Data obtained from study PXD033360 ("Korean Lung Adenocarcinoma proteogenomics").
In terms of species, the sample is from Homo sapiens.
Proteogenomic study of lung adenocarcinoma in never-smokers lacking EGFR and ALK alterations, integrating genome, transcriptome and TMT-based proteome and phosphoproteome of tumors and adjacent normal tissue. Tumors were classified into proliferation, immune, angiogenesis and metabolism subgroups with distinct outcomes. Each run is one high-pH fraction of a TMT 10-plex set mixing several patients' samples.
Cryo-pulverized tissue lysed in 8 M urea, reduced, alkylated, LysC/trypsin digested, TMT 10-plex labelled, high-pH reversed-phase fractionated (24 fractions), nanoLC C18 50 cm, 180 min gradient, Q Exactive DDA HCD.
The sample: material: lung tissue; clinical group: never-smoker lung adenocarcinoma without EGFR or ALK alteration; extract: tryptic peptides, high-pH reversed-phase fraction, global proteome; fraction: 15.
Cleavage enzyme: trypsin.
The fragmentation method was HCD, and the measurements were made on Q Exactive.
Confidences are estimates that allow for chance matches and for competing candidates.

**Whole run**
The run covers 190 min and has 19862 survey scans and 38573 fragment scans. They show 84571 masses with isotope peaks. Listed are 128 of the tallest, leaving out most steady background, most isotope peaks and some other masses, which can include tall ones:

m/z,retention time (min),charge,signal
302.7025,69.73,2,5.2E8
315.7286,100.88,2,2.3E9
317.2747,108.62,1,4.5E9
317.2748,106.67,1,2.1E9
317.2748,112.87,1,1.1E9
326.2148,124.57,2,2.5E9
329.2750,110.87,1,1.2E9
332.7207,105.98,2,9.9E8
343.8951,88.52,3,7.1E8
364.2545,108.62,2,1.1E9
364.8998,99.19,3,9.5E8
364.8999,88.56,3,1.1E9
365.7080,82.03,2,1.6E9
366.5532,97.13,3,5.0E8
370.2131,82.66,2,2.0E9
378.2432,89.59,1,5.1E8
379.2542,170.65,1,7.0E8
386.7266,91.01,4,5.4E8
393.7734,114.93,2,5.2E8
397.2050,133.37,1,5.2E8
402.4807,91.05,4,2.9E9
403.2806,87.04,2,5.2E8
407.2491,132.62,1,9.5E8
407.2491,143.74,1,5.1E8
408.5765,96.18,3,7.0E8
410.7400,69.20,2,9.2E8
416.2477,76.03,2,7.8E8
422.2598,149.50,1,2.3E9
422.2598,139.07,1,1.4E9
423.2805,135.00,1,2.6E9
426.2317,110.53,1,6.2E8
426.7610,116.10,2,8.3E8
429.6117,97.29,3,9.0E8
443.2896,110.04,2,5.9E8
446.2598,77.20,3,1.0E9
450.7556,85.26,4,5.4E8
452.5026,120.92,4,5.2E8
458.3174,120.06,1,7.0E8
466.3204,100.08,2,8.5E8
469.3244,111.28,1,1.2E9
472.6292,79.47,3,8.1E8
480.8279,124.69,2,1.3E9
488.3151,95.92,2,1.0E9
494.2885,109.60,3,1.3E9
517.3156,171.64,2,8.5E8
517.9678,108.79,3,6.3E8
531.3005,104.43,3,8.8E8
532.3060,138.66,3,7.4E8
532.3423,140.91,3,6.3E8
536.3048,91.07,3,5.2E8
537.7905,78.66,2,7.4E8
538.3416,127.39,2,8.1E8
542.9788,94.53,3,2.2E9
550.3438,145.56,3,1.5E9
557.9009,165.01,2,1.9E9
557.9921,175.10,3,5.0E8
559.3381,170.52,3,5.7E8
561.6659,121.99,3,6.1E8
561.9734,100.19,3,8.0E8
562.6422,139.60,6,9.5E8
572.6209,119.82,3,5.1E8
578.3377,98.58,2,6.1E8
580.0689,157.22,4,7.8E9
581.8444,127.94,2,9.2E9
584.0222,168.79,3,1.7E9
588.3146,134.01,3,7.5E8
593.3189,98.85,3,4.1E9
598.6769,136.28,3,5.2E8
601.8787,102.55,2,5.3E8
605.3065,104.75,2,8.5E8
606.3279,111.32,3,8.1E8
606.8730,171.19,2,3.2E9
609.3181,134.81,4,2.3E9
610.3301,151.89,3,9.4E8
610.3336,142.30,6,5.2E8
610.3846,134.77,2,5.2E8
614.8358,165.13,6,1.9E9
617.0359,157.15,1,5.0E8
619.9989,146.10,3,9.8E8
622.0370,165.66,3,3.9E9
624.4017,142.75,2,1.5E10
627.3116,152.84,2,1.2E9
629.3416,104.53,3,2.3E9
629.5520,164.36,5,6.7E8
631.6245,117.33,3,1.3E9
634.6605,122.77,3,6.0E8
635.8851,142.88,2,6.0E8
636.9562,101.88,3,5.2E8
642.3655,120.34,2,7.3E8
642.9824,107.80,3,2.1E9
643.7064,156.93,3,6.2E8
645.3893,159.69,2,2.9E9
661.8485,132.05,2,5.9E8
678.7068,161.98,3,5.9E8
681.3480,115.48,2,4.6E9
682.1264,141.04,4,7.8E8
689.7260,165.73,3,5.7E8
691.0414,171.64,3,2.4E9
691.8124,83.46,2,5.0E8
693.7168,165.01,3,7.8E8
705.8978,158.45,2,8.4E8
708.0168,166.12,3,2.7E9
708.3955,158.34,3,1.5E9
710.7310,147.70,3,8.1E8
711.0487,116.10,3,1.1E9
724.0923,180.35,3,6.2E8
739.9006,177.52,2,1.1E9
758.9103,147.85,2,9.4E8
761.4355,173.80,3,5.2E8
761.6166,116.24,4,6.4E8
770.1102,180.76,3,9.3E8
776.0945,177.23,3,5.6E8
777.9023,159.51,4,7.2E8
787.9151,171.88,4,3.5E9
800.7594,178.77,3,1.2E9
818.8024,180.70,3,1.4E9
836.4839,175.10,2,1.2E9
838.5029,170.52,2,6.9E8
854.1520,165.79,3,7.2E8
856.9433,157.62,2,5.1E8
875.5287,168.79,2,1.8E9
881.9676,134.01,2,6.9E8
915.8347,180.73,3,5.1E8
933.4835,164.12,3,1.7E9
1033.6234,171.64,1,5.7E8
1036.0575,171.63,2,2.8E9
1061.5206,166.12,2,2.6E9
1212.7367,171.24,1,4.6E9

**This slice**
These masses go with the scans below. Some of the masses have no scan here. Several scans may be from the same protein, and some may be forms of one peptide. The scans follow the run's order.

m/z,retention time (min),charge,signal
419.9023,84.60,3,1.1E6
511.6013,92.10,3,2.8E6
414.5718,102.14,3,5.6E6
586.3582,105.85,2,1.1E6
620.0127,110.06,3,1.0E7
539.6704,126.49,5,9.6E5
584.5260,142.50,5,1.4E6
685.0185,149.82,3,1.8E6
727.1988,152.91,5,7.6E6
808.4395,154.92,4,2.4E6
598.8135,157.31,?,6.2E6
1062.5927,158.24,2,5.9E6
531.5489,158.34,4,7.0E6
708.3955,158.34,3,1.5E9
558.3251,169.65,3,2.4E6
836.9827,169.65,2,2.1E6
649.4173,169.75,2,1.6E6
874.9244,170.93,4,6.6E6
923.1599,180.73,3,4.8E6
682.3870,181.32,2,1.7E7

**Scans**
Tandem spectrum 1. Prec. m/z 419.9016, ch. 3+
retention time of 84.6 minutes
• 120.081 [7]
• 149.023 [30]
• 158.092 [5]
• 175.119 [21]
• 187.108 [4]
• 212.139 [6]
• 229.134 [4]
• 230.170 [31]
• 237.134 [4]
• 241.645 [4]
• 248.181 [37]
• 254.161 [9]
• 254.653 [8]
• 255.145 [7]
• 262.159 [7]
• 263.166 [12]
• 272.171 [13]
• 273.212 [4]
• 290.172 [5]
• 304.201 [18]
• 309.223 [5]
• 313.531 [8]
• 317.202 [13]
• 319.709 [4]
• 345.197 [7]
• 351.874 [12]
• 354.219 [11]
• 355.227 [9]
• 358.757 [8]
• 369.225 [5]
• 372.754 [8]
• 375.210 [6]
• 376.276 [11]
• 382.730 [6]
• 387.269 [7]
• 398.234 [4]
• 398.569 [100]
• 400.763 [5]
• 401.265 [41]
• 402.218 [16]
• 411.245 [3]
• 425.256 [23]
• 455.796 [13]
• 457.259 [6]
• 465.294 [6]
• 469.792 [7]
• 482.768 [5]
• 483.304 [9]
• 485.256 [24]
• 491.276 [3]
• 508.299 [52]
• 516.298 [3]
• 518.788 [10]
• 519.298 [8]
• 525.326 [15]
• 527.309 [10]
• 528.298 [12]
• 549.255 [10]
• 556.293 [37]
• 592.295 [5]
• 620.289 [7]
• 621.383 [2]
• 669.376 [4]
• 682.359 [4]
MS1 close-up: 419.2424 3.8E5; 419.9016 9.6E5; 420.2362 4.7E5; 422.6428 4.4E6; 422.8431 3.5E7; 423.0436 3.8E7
Peak identities: {"398.569": "p-CH4SO³⁺", "508.299": "y4-NH3", "556.293": "b4-CH4SO", "230.170": "whole tag", "485.256": "b7-NH3²⁺", "425.256": "y8-CH4SO²⁺", "175.119": "y1", "402.218": "b2", "525.326": "y4", "272.171": "y2", "317.202": "a1", "263.166": "y4²⁺", "549.255": "b3", "254.161": "y2-H2O", "355.227": "y6²⁺", "254.653": "y4-NH3²⁺", "345.197": "b1", "620.289": "b4", "255.145": "y2-NH3", "457.259": "y8²⁺", "592.295": "a4", "158.092": "y1-NH3", "669.376": "b5-CH4SO", "319.709": "y5²⁺", "411.245": "y3-NH3", "621.383": "y5-NH3"}
Matches:
1) [TMT6plex]-DGM[Oxidation]ALPRPR	firm

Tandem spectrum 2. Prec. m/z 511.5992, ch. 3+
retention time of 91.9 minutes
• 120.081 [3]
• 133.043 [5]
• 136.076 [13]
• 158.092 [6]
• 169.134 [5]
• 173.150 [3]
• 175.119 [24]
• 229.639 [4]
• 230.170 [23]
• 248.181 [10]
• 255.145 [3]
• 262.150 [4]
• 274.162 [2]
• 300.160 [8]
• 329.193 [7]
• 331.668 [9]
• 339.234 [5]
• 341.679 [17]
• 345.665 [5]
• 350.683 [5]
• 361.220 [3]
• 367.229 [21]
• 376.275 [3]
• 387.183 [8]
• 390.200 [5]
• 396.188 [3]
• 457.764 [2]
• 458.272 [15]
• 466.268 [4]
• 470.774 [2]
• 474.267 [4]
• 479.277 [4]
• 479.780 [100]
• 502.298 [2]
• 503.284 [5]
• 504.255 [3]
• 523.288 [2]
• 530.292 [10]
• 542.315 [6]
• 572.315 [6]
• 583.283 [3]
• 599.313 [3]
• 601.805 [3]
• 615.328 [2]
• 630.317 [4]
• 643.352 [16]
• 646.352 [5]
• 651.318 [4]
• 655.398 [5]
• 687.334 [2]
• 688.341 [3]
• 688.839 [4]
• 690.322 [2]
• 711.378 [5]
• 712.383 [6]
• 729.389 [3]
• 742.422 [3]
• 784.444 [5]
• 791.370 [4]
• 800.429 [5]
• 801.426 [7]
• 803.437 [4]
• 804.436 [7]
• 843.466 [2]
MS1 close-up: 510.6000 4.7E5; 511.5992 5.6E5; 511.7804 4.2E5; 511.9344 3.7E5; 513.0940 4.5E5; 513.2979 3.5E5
Peak identities: {"175.119": "y1", "230.170": "whole tag", "367.229": "b1", "643.352": "y6", "458.272": "y4", "136.076": "immonium Y", "530.292": "b2", "387.183": "b4-H2O²⁺", "158.092": "y1-NH3", "572.315": "y5", "345.665": "b3²⁺", "339.234": "a1", "133.043": "immonium C(cam)", "791.370": "b4", "262.150": "y2", "229.639": "y4²⁺", "742.422": "y7", "361.220": "y3", "396.188": "b4²⁺", "690.322": "b3", "502.298": "a2", "843.466": "y8"}
Matches:
1) [TMT6plex]-HYC[Carbamidomethyl]TVANPVSR	firm

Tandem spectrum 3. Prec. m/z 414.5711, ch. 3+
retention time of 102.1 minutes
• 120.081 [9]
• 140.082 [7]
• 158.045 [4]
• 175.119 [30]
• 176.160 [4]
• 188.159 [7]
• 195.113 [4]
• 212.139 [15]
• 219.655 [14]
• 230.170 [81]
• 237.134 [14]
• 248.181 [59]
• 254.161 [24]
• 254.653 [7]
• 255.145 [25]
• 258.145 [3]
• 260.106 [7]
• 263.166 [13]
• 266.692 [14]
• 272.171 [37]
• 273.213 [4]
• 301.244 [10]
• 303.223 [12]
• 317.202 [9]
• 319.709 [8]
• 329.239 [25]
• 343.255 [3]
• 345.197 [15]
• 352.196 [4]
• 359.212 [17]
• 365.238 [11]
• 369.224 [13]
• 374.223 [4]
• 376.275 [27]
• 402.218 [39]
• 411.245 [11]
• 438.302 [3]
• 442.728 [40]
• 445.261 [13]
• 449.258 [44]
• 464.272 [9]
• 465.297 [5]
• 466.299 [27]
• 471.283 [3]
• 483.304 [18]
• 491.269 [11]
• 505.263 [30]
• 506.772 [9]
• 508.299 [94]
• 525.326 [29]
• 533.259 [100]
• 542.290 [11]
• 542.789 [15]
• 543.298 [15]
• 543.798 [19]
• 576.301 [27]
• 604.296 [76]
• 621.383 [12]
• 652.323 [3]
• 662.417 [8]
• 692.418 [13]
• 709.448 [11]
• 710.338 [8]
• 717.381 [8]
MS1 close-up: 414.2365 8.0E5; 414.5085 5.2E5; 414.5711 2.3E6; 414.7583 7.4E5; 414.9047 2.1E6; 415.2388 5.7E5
Compared with scan 1, the neutral mass is about 15.99 Da lighter. The peaks in common include that scan's b1, b2, y1, y2, y4, y4²⁺ and y5²⁺. Shifted by that mass, divided by the ion's charge: that scan's b3 to 533.259, b4 to 604.296, y8²⁺ to 449.258.
Peak identities: {"533.259": "b3", "508.299": "y4-NH3", "230.170": "whole tag", "604.296": "b4", "449.258": "y8²⁺", "402.218": "b2", "272.171": "y2", "175.119": "y1", "505.263": "a3", "525.326": "y4", "576.301": "a4", "255.145": "y2-NH3", "254.161": "y2-H2O", "345.197": "b1", "692.418": "y6-NH3", "263.166": "y4²⁺", "621.383": "y5-NH3", "411.245": "y3-NH3", "709.448": "y6", "317.202": "a1", "717.381": "b5", "319.709": "y5²⁺", "254.653": "y4-NH3²⁺", "260.106": "internal-GMA", "374.223": "a2"}
Matches:
1) [TMT6plex]-DGMALPRPR	firm

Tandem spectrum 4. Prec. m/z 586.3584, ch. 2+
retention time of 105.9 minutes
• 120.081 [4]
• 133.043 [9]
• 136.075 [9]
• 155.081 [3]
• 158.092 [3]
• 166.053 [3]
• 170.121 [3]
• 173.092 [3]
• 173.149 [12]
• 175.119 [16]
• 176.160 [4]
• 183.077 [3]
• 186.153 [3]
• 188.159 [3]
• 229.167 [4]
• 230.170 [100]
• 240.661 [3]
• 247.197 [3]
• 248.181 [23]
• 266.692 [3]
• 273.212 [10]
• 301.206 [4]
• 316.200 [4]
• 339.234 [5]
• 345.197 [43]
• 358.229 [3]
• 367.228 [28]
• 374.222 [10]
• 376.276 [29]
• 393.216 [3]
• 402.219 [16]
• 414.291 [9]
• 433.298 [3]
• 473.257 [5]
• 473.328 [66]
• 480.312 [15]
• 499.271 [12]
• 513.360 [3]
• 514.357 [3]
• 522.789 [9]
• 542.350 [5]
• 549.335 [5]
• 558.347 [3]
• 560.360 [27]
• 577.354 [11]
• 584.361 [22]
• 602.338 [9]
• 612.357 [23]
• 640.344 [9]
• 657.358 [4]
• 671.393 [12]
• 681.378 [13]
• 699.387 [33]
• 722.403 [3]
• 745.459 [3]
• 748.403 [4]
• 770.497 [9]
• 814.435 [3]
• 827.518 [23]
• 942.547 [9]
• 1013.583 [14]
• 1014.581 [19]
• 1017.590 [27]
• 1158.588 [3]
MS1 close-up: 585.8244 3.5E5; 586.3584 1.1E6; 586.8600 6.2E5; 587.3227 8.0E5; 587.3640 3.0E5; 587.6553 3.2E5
Peak identities: {"230.170": "whole tag", "473.328": "y2", "345.197": "b1", "699.387": "b5", "376.276": "y1", "560.360": "y3", "827.518": "y6", "612.357": "b4", "584.361": "a4", "402.219": "b2", "681.378": "b5-H2O", "671.393": "a5", "499.271": "b3", "577.354": "p-H2O²⁺", "374.222": "a2", "770.497": "y5", "542.350": "y3-H2O", "155.081": "internal-GP"}
Matches:
1) [TMT6plex]-DGPISPK[TMT6plex]	firm

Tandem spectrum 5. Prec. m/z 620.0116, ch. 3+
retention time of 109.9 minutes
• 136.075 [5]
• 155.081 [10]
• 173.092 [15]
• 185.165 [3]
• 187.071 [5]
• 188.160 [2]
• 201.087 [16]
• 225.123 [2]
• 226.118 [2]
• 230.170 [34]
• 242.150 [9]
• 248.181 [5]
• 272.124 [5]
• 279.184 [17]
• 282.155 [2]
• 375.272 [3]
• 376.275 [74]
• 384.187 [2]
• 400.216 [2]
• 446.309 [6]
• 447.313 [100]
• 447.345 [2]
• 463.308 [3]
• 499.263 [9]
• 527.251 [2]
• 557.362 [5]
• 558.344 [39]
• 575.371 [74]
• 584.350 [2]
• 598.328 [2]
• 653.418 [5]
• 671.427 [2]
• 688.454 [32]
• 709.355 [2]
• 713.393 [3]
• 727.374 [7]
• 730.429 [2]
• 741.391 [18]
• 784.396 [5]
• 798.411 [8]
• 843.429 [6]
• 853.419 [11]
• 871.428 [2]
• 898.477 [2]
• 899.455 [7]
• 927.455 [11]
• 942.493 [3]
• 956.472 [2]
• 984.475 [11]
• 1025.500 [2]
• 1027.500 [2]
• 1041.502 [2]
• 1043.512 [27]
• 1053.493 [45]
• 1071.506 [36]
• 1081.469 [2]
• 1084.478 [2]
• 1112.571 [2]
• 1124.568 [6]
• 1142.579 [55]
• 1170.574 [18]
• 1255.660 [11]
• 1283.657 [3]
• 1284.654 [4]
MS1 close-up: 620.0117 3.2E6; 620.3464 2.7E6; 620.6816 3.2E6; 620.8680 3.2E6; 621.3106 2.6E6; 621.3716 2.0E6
Peak identities: {"447.313": "y2", "575.371": "y3", "376.275": "y1", "1142.579": "a12", "1053.493": "b11-H2O", "558.344": "y3-NH3", "1071.506": "b11", "230.170": "whole tag", "688.454": "y4", "1043.512": "a11", "1170.574": "b12", "741.391": "b7", "201.087": "b2", "173.092": "a2", "1255.660": "a13", "927.455": "b9", "984.475": "b10", "242.150": "internal-LQ", "499.263": "b5", "798.411": "b8", "899.455": "a9", "557.362": "y3-H2O", "272.124": "b3", "187.071": "internal-EG", "1284.654": "b13+i", "713.393": "a7", "1283.657": "b13", "527.251": "b11-H2O²⁺", "671.427": "y4-NH3"}
Matches:
1) AEAARIEGEGSVLQAK[TMT6plex]	firm

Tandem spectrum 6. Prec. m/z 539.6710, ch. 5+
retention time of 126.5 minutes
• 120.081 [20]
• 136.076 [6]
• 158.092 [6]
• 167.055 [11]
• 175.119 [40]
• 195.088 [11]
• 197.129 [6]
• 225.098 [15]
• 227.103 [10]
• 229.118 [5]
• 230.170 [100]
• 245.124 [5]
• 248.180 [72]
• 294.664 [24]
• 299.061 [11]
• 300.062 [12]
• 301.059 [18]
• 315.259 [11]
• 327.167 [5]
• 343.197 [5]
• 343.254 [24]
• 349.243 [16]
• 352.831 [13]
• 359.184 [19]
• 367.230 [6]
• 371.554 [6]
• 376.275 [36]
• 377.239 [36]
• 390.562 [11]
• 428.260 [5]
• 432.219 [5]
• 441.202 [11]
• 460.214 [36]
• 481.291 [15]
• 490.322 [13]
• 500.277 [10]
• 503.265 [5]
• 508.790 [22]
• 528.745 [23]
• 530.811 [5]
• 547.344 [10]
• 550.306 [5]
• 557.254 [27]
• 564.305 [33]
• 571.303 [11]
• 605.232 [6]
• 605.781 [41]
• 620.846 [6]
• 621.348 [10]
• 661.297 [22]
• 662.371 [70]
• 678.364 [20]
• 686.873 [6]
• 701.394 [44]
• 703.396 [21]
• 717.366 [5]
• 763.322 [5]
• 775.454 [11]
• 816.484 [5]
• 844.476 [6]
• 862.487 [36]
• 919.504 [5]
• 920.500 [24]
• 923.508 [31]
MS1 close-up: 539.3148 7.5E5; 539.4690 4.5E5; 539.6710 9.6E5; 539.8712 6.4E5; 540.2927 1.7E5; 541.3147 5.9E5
Peak identities: {"230.170": "whole tag", "662.371": "b4", "605.781": "y10²⁺", "175.119": "y1", "460.214": "y7²⁺", "862.487": "b6", "564.305": "b8²⁺", "557.254": "y9²⁺", "343.254": "b1", "294.664": "y4²⁺", "528.745": "y8²⁺", "661.297": "y11-NH3²⁺", "678.364": "b10²⁺", "120.081": "immonium F", "359.184": "y5²⁺", "225.098": "internal-SH", "352.831": "y8³⁺", "490.322": "b2", "195.088": "internal-GH", "315.259": "a1", "775.454": "b5", "621.348": "b9²⁺+i", "500.277": "b7²⁺", "547.344": "b3", "844.476": "b6-H2O", "158.092": "y1-NH3", "620.846": "b9²⁺", "717.366": "y5", "229.118": "internal-DL"}
Matches:
1) [TMT6plex]-IFGDLSHQLDQPGHSDEQRER selected as M+1	firm

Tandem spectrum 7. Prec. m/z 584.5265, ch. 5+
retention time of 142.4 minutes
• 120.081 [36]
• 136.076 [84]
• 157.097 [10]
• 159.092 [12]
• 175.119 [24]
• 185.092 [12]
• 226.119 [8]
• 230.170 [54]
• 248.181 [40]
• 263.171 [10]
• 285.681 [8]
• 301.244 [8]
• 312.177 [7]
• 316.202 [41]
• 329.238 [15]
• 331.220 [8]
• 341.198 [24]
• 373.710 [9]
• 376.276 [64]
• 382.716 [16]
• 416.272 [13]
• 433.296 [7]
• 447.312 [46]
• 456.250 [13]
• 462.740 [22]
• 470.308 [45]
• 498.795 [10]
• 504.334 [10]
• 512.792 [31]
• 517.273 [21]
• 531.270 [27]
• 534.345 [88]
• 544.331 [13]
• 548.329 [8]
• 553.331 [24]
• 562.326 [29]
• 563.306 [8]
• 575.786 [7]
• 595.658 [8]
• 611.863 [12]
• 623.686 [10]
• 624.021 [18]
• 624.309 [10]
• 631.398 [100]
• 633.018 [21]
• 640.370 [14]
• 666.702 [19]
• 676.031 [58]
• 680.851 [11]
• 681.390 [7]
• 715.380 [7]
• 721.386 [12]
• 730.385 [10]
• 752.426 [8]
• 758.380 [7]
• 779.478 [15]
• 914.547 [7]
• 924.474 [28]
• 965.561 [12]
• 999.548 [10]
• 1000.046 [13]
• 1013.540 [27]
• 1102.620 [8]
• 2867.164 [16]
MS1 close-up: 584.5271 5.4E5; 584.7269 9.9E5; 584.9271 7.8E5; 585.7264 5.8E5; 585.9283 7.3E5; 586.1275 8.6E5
Peak identities: {"631.398": "y4", "534.345": "y3", "136.076": "immonium Y", "376.276": "y1", "676.031": "b16³⁺", "230.170": "whole tag", "447.312": "y2", "316.202": "y4²⁺", "924.474": "b7", "531.270": "b8²⁺", "1013.540": "b16²⁺", "341.198": "b4²⁺", "553.331": "b3", "462.740": "b7²⁺", "633.018": "b15³⁺", "329.238": "b1", "416.272": "b2", "159.092": "immonium W", "185.092": "internal-PS", "680.851": "b10²⁺", "157.097": "internal-PS-CO", "624.309": "b9²⁺", "730.385": "b17³⁺", "301.244": "a1", "752.426": "b5", "681.390": "b4"}
Matches:
1) [TMT6plex]-VSHQAGDHWLIRGPLEYVPSAK[TMT6plex]	firm

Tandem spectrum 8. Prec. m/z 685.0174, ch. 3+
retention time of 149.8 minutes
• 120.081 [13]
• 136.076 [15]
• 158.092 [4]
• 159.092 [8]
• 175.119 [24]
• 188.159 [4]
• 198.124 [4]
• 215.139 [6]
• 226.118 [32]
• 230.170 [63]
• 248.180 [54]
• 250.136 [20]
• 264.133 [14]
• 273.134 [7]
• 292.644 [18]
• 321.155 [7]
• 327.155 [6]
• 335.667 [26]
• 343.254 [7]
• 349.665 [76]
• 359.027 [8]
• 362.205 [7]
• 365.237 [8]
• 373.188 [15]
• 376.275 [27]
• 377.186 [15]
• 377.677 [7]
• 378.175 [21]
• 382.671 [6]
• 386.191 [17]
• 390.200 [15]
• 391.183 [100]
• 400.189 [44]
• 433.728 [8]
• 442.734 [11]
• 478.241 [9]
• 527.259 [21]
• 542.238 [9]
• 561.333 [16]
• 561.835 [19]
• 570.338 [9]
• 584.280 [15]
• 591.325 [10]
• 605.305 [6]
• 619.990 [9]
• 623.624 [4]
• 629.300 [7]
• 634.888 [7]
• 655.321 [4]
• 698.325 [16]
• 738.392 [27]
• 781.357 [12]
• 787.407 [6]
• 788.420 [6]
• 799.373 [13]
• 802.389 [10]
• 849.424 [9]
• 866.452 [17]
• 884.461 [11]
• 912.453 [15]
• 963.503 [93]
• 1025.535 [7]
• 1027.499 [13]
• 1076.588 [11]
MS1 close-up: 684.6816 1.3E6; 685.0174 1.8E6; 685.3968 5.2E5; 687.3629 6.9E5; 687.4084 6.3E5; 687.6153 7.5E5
Peak identities: {"391.183": "b5-H2O²⁺", "963.503": "y8-CH4SO", "349.665": "b4²⁺", "230.170": "whole tag", "400.189": "b5²⁺", "226.118": "internal-PQ", "738.392": "y6-CH4SO", "175.119": "y1", "527.259": "b2", "292.644": "b3²⁺", "866.452": "y7-CH4SO", "698.325": "b4", "136.076": "immonium Y", "373.188": "internal-PQF", "584.280": "b3", "390.200": "b1", "912.453": "b6", "264.133": "b2²⁺", "799.373": "b5", "1027.499": "y8", "120.081": "immonium F", "781.357": "b5-H2O", "884.461": "a6", "1076.588": "y9-CH4SO", "591.325": "y5-CH4SO", "802.389": "y6", "478.241": "y4-CH4SO", "849.424": "b13-NH3²⁺", "542.238": "y4", "1025.535": "b7", "362.205": "a1", "321.155": "y2-NH3", "215.139": "internal-TL", "198.124": "internal-PQ-CO", "158.092": "y1-NH3", "655.321": "y5"}
Matches:
1) [TMT6plex]-C[Carbamidomethyl]HGNTLLPQFLGM[Oxidation]YR selected as M+1	firm

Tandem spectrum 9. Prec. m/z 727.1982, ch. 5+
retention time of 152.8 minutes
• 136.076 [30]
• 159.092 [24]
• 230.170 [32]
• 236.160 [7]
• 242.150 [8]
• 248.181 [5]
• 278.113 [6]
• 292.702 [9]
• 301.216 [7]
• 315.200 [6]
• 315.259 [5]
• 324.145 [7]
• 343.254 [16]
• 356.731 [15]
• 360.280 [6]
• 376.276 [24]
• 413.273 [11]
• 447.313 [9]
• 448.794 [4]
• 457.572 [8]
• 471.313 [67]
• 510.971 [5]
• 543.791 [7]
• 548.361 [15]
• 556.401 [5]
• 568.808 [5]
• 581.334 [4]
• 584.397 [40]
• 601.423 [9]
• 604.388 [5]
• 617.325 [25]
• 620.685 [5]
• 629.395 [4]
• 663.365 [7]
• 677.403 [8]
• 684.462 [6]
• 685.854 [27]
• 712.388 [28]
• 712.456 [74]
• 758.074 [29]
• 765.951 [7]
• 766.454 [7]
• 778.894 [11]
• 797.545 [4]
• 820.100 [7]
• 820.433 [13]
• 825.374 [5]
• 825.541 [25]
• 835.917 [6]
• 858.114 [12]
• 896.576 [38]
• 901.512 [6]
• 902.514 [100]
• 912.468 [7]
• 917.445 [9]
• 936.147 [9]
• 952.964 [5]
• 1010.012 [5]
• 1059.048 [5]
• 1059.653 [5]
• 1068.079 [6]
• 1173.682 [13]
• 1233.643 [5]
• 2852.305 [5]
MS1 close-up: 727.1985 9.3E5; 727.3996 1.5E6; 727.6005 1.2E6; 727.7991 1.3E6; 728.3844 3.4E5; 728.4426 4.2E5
Peak identities: {"902.514": "y6", "712.456": "b4", "471.313": "b2", "584.397": "b3", "896.576": "b6", "230.170": "whole tag", "136.076": "immonium Y", "758.074": "y15³⁺", "712.388": "y14³⁺", "825.541": "b5", "159.092": "immonium W", "376.276": "y1", "343.254": "b1", "548.361": "y3", "1173.682": "b8", "820.433": "y16³⁺+i", "858.114": "y17³⁺", "936.147": "y19³⁺", "447.313": "y2", "677.403": "y4", "242.150": "internal-QL", "820.100": "y16³⁺", "663.365": "y13³⁺", "766.454": "y9²⁺+i", "765.951": "y9²⁺", "912.468": "y18³⁺", "324.145": "internal-WH", "278.113": "internal-YN", "684.462": "a4", "1068.079": "y14²⁺", "510.971": "y9³⁺", "556.401": "a3", "315.259": "a1", "629.395": "internal-DRK[TMT6plex]", "797.545": "a5"}
Matches:
1) [TMT6plex]-LQLQLAYNWHFEVNDRK[TMT6plex]DPQETAK[TMT6plex] selected as M+1	firm

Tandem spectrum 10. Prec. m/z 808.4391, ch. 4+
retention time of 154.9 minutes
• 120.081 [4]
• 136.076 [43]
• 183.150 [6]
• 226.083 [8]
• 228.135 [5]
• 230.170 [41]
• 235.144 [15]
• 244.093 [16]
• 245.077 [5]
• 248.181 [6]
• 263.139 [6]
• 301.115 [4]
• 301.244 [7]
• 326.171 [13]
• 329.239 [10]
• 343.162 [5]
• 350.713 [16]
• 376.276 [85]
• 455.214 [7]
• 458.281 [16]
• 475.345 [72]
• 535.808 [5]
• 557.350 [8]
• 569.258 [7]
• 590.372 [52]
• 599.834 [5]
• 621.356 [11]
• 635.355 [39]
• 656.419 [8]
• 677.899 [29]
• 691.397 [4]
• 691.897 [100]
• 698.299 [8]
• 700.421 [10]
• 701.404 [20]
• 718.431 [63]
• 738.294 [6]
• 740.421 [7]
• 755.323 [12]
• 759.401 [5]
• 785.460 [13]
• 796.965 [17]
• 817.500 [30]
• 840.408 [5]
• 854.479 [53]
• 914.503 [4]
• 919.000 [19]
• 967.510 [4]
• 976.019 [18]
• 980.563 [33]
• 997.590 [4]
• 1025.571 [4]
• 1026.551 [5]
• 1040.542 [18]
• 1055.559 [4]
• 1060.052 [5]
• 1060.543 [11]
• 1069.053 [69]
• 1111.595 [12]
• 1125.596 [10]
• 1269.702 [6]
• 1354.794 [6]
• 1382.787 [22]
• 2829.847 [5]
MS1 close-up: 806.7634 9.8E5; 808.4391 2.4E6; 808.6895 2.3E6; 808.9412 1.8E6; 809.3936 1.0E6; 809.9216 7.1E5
Peak identities: {"691.897": "b10²⁺", "376.276": "y1", "475.345": "y2", "1069.053": "b17²⁺", "718.431": "y4", "854.479": "b13²⁺", "590.372": "y3", "136.076": "immonium Y", "230.170": "whole tag", "635.355": "b9²⁺", "980.563": "y6", "817.500": "y5", "1382.787": "b10", "701.404": "y4-NH3", "919.000": "b14²⁺", "1040.542": "b16²⁺", "976.019": "b15²⁺", "796.965": "b12²⁺", "244.093": "internal-EN", "458.281": "b2", "350.713": "y4-H2O²⁺", "235.144": "internal-YV-CO", "326.171": "internal-PLD", "785.460": "b5", "1060.543": "b17-NH3²⁺", "700.421": "y4-H2O", "1125.596": "b18²⁺", "329.239": "b1", "557.350": "b3", "226.083": "internal-EN-H2O", "656.419": "b4", "698.299": "internal-PLDENE", "569.258": "internal-PLDEN", "301.244": "a1", "455.214": "internal-PLDE", "740.421": "b11²⁺", "1354.794": "a10", "263.139": "internal-YV", "1269.702": "b9", "535.808": "b7²⁺", "343.162": "internal-VQD", "599.834": "b8²⁺", "245.077": "internal-DE", "1060.052": "b17-H2O²⁺", "228.135": "internal-VQ", "967.510": "b15-NH3²⁺", "914.503": "b6", "301.115": "internal-NEG"}
Matches:
1) [TMT6plex]-VEVVEERQAIPLDENEGIYVQDVK[TMT6plex] selected as M+1	firm

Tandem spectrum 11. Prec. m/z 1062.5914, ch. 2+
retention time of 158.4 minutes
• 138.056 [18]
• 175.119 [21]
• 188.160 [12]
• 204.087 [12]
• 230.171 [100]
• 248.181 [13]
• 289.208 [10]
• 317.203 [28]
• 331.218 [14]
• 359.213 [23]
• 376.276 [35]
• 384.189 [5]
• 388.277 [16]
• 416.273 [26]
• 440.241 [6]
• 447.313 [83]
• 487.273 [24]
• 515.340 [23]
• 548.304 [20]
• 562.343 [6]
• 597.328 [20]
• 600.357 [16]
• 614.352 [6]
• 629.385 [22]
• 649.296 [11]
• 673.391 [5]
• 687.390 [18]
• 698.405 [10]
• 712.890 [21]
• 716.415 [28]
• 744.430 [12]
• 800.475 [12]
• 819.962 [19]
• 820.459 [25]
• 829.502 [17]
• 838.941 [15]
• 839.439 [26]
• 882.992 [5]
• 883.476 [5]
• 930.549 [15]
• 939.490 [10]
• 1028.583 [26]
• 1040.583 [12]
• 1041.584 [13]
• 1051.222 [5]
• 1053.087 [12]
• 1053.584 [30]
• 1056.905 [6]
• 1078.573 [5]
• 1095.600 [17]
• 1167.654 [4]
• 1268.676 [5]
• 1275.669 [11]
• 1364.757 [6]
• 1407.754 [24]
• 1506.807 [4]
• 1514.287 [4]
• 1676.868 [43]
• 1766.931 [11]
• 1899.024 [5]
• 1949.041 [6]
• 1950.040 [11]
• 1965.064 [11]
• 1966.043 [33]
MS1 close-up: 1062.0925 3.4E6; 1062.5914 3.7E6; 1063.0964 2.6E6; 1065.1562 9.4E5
Peak identities: {"230.171": "whole tag", "447.313": "y2", "1676.868": "b12", "376.276": "y1", "1053.584": "p-NH3²⁺", "1028.583": "b7", "839.439": "b12²⁺+i", "487.273": "b2", "359.213": "b1", "548.304": "y7²⁺", "687.390": "b4", "1095.600": "y7", "600.357": "b3", "838.941": "b12²⁺", "331.218": "a1", "1053.087": "p-H2O²⁺", "800.475": "b5", "562.343": "y3", "882.992": "y13²⁺", "1078.573": "y7-NH3", "1506.807": "y11-NH3", "1167.654": "b8-NH3"}
Matches:
1) [TMT6plex]-EQLSLLDRFTEDAK[TMT6plex] selected as M+1	firm

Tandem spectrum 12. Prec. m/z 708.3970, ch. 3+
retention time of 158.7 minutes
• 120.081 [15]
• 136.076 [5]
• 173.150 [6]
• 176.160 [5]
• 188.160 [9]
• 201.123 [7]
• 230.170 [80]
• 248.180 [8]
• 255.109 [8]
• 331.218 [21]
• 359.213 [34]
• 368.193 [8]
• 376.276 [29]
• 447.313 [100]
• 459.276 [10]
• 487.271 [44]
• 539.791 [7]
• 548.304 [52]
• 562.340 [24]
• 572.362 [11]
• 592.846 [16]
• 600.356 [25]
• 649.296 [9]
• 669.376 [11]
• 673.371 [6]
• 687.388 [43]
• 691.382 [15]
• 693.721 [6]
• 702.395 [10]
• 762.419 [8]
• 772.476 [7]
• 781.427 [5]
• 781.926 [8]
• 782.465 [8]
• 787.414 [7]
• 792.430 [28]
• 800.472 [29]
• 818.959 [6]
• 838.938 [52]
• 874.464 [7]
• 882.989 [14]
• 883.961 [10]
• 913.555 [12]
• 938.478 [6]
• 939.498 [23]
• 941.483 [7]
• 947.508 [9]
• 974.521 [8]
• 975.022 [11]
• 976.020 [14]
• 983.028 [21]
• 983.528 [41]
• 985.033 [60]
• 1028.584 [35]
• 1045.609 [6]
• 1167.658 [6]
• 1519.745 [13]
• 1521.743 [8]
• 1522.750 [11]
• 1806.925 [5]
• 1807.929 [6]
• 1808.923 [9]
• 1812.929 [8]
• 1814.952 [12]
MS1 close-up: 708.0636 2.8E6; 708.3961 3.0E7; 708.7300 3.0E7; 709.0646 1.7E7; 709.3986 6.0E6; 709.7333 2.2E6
Peak identities: {"447.313": "y2", "230.170": "whole tag", "548.304": "y7²⁺", "838.938": "b12²⁺", "487.271": "b2", "687.388": "b4", "1028.584": "b7", "359.213": "b1", "800.472": "b5", "376.276": "y1", "792.430": "y5", "600.356": "b3", "562.340": "y3", "939.498": "y6", "331.218": "a1", "592.846": "b8²⁺", "691.382": "y4", "120.081": "immonium F", "882.989": "y13²⁺", "913.555": "b6", "572.362": "a3", "669.376": "b4-H2O", "702.395": "p-H2O³⁺", "459.276": "a2", "762.419": "y11²⁺", "781.926": "b11²⁺+i", "782.465": "b5-H2O", "874.464": "b13²⁺", "539.791": "y7-NH3²⁺", "201.123": "internal-LS", "772.476": "a5", "1167.658": "b8-NH3", "818.959": "y12²⁺", "673.371": "y4-H2O", "781.427": "b11²⁺"}
Matches:
1) [TMT6plex]-EQLSLLDRFTEDAK[TMT6plex]	firm

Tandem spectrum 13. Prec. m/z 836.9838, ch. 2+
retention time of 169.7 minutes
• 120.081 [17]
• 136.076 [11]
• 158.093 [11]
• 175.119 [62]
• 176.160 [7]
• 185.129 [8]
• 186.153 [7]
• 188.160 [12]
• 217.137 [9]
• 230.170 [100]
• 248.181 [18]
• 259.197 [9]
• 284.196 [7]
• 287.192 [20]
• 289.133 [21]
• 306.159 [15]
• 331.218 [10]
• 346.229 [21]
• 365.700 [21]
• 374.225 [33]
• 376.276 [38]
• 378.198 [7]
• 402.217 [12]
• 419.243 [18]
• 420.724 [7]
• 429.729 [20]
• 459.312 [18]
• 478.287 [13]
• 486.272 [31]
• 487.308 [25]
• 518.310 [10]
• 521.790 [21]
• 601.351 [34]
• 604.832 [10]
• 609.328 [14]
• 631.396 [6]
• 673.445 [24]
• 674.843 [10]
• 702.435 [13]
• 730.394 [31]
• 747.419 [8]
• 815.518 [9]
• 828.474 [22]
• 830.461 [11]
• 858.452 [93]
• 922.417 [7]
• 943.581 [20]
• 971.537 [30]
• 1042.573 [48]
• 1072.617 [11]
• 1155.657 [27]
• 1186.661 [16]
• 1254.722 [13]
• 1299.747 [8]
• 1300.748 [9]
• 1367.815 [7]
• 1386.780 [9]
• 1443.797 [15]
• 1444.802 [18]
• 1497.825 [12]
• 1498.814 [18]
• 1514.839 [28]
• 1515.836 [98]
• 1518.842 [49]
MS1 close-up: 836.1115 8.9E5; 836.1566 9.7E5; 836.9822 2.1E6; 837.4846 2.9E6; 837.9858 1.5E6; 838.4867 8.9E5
Peak identities: {"230.170": "whole tag", "858.452": "b6", "175.119": "y1", "1042.573": "b8", "601.351": "b4", "374.225": "b2", "730.394": "b5", "971.537": "b7", "1155.657": "b9", "487.308": "b3", "828.474": "p-NH3²⁺", "346.229": "a2", "289.133": "y2-NH3", "943.581": "y8", "287.192": "b1", "419.243": "y3", "459.312": "a3", "1186.661": "y10", "306.159": "y2", "1254.722": "b10", "702.435": "y6", "402.217": "y3-NH3", "1072.617": "y9", "158.093": "y1-NH3", "830.461": "a6", "518.310": "y4", "1300.748": "y11+i", "1386.780": "y12", "259.197": "a1", "815.518": "y7", "185.129": "internal-IA", "1299.747": "y11", "1367.815": "b11", "284.196": "internal-ALV", "631.396": "y5"}
Matches:
1) [TMT6plex]-GSLNEQIALVLMR	firm

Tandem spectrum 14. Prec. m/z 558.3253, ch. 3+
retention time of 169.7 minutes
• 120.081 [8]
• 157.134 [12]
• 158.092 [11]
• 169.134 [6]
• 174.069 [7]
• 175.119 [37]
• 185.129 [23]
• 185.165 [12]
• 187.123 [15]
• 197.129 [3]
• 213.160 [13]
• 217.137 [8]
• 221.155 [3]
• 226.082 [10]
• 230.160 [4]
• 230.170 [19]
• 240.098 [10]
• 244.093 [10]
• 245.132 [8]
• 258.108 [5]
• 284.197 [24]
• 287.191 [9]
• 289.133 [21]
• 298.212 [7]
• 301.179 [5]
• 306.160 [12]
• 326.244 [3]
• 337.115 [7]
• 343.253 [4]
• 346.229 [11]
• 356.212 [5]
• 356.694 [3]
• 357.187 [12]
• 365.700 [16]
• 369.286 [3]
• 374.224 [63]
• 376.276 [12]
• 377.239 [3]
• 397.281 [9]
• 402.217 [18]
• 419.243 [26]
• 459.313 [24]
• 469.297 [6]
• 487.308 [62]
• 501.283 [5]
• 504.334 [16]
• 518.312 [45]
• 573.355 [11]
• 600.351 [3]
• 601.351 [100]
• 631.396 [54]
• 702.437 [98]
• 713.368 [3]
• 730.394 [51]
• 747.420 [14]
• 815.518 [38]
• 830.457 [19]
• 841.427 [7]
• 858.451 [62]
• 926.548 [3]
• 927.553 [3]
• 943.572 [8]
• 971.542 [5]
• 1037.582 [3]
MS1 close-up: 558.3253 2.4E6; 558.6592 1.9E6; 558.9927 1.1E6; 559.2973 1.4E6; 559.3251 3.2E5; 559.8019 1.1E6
Same neutral mass as scan 13, in a different charge state and at about the same time. Shared peaks include scan 13's y1, y2, y3, y4, y5, y6, y7 and y8.
Peak identities: {"601.351": "b4", "702.437": "y6", "374.224": "b2", "487.308": "b3", "858.451": "b6", "631.396": "y5", "730.394": "b5", "518.312": "y4", "815.518": "y7", "175.119": "y1", "419.243": "y3", "284.197": "internal-ALV", "459.313": "a3", "185.129": "internal-IA", "289.133": "y2-NH3", "830.457": "a6", "230.170": "whole tag", "402.217": "y3-NH3", "213.160": "internal-LV", "306.160": "y2", "185.165": "internal-LV-CO", "157.134": "internal-IA-CO", "346.229": "a2", "573.355": "a4", "158.092": "y1-NH3", "240.098": "internal-EQ-H2O", "226.082": "internal-NE-H2O", "244.093": "internal-NE", "287.191": "b1", "397.281": "internal-IALV", "943.572": "y8", "245.132": "internal-LM", "217.137": "internal-LM-CO", "841.427": "b6-NH3", "298.212": "internal-IAL", "469.297": "b3-H2O", "356.212": "b2-H2O", "501.283": "y4-NH3", "258.108": "internal-EQ", "971.542": "b7", "927.553": "y8-NH3+i", "926.548": "y8-NH3", "326.244": "internal-LVL", "713.368": "b5-NH3"}
Matches:
1) [TMT6plex]-GSLNEQIALVLMR	firm

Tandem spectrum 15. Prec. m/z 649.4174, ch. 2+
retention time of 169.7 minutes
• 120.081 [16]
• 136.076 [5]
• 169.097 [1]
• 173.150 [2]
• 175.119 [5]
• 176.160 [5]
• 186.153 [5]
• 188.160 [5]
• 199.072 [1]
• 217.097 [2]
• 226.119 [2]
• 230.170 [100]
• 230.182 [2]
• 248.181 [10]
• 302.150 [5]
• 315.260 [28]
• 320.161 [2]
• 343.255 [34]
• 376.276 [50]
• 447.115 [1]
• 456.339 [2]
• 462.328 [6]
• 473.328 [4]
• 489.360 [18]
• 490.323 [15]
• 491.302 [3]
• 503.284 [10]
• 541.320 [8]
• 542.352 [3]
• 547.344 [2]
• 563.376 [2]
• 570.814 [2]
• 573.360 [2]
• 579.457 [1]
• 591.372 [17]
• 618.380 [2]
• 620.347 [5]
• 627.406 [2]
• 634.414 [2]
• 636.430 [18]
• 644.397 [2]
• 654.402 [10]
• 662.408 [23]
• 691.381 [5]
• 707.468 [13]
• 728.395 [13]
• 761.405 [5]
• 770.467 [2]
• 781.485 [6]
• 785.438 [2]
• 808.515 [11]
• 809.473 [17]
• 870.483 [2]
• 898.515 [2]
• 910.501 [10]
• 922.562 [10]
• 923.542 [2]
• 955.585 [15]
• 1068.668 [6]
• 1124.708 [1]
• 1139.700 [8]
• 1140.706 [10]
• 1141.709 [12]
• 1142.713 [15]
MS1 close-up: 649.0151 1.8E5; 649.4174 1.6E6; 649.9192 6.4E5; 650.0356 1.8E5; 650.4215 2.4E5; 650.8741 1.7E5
Peak identities: {"230.170": "whole tag", "376.276": "y1", "343.255": "b1", "315.260": "a1", "662.408": "b4", "636.430": "y3", "489.360": "y2", "591.372": "b3", "809.473": "b5", "120.081": "immonium F", "955.585": "y6", "490.323": "b2", "707.468": "y4", "808.515": "y5", "922.562": "b6", "462.328": "a2", "781.485": "a5", "302.150": "internal-FTA-H2O", "320.161": "internal-FTA", "573.360": "b3-H2O", "563.376": "a3", "634.414": "a4", "644.397": "b4-H2O"}
Matches:
1) [TMT6plex]-LFTAFIK[TMT6plex]	firm

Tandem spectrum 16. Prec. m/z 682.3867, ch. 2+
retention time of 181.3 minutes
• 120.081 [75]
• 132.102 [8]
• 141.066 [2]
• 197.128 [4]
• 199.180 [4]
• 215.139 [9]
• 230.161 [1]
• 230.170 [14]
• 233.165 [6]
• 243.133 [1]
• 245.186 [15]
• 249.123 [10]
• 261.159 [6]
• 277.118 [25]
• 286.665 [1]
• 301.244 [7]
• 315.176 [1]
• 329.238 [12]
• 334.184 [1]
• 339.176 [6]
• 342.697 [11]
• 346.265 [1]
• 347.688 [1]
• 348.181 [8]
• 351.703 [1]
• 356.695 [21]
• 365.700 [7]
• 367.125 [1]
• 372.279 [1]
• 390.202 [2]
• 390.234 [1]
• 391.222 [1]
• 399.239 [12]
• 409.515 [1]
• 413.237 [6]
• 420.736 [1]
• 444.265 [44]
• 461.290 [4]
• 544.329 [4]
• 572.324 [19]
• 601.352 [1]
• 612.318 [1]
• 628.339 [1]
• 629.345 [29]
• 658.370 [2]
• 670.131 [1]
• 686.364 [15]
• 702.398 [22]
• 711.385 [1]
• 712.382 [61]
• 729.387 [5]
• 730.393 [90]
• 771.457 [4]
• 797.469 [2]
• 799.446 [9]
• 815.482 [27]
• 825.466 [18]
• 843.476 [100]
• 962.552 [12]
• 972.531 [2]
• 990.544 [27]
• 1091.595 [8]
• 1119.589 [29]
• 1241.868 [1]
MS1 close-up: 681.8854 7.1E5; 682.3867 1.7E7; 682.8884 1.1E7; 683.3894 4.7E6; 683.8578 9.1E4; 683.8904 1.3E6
Peak identities: {"843.476": "b6", "730.393": "b5", "120.081": "immonium F", "712.382": "b5-H2O", "444.265": "b2", "629.345": "b4", "1119.589": "b8", "815.482": "a6", "990.544": "b7", "277.118": "internal-FE", "702.398": "a5", "572.324": "b3", "825.466": "b6-H2O", "245.186": "y2", "230.170": "whole tag", "329.238": "b1", "962.552": "a7", "249.123": "internal-FE-CO", "215.139": "internal-TL", "132.102": "y1", "1091.595": "a8", "301.244": "a1", "233.165": "internal-LF-CO", "261.159": "internal-LF", "197.128": "internal-TL-H2O", "544.329": "a3", "972.531": "b7-H2O", "390.202": "internal-LFE", "243.133": "internal-EL", "601.352": "a4", "612.318": "b4-NH3"}
Matches:
1) [TMT6plex]-VDQGTLFELI	firm

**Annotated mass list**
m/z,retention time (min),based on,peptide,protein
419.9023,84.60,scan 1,[TMT6plex]-DGM[Oxidation]ALPRPR,MVP
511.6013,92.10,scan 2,[TMT6plex]-HYC[Carbamidomethyl]TVANPVSR,MVP
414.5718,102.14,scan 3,[TMT6plex]-DGMALPRPR,MVP
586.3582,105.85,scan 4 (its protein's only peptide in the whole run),[TMT6plex]-DGPISPK[TMT6plex],PHIP (rests on one peptide)
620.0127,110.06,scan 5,AEAARIEGEGSVLQAK[TMT6plex],MVP
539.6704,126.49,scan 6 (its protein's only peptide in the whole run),[TMT6plex]-IFGDLSHQLDQPGHSDEQRER selected as M+1,BIN3 (rests on one peptide)
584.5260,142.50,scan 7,[TMT6plex]-VSHQAGDHWLIRGPLEYVPSAK[TMT6plex],MVP
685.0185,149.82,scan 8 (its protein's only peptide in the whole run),[TMT6plex]-C[Carbamidomethyl]HGNTLLPQFLGM[Oxidation]YR selected as M+1,PIP4K2B (or a close relative) (rests on one peptide)
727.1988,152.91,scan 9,[TMT6plex]-LQLQLAYNWHFEVNDRK[TMT6plex]DPQETAK[TMT6plex] selected as M+1,MVP
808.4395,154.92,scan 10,[TMT6plex]-VEVVEERQAIPLDENEGIYVQDVK[TMT6plex] selected as M+1,MVP
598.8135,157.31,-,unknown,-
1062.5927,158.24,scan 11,[TMT6plex]-EQLSLLDRFTEDAK[TMT6plex] selected as M+1,SERPINA3
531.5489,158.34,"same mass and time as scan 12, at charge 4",[TMT6plex]-EQLSLLDRFTEDAK[TMT6plex],SERPINA3
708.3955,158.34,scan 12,[TMT6plex]-EQLSLLDRFTEDAK[TMT6plex],SERPINA3
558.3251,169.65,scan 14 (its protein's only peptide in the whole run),[TMT6plex]-GSLNEQIALVLMR,ACBD5 (rests on one peptide)
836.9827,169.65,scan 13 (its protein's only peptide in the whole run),[TMT6plex]-GSLNEQIALVLMR,ACBD5 (rests on one peptide)
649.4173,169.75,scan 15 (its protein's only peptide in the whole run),[TMT6plex]-LFTAFIK[TMT6plex],ADARB1 (rests on one peptide)
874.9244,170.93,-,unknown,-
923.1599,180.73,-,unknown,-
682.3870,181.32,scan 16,[TMT6plex]-VDQGTLFELI,SKP1

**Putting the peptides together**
- Scans 1, 2, 3, 5, 7, 9 and 10: 6 peptides of Major vault protein (MVP, Q14764). These scans cover residues 57-67, 349-394, 537-560, 615-623 and 730-745 of its 893 residues.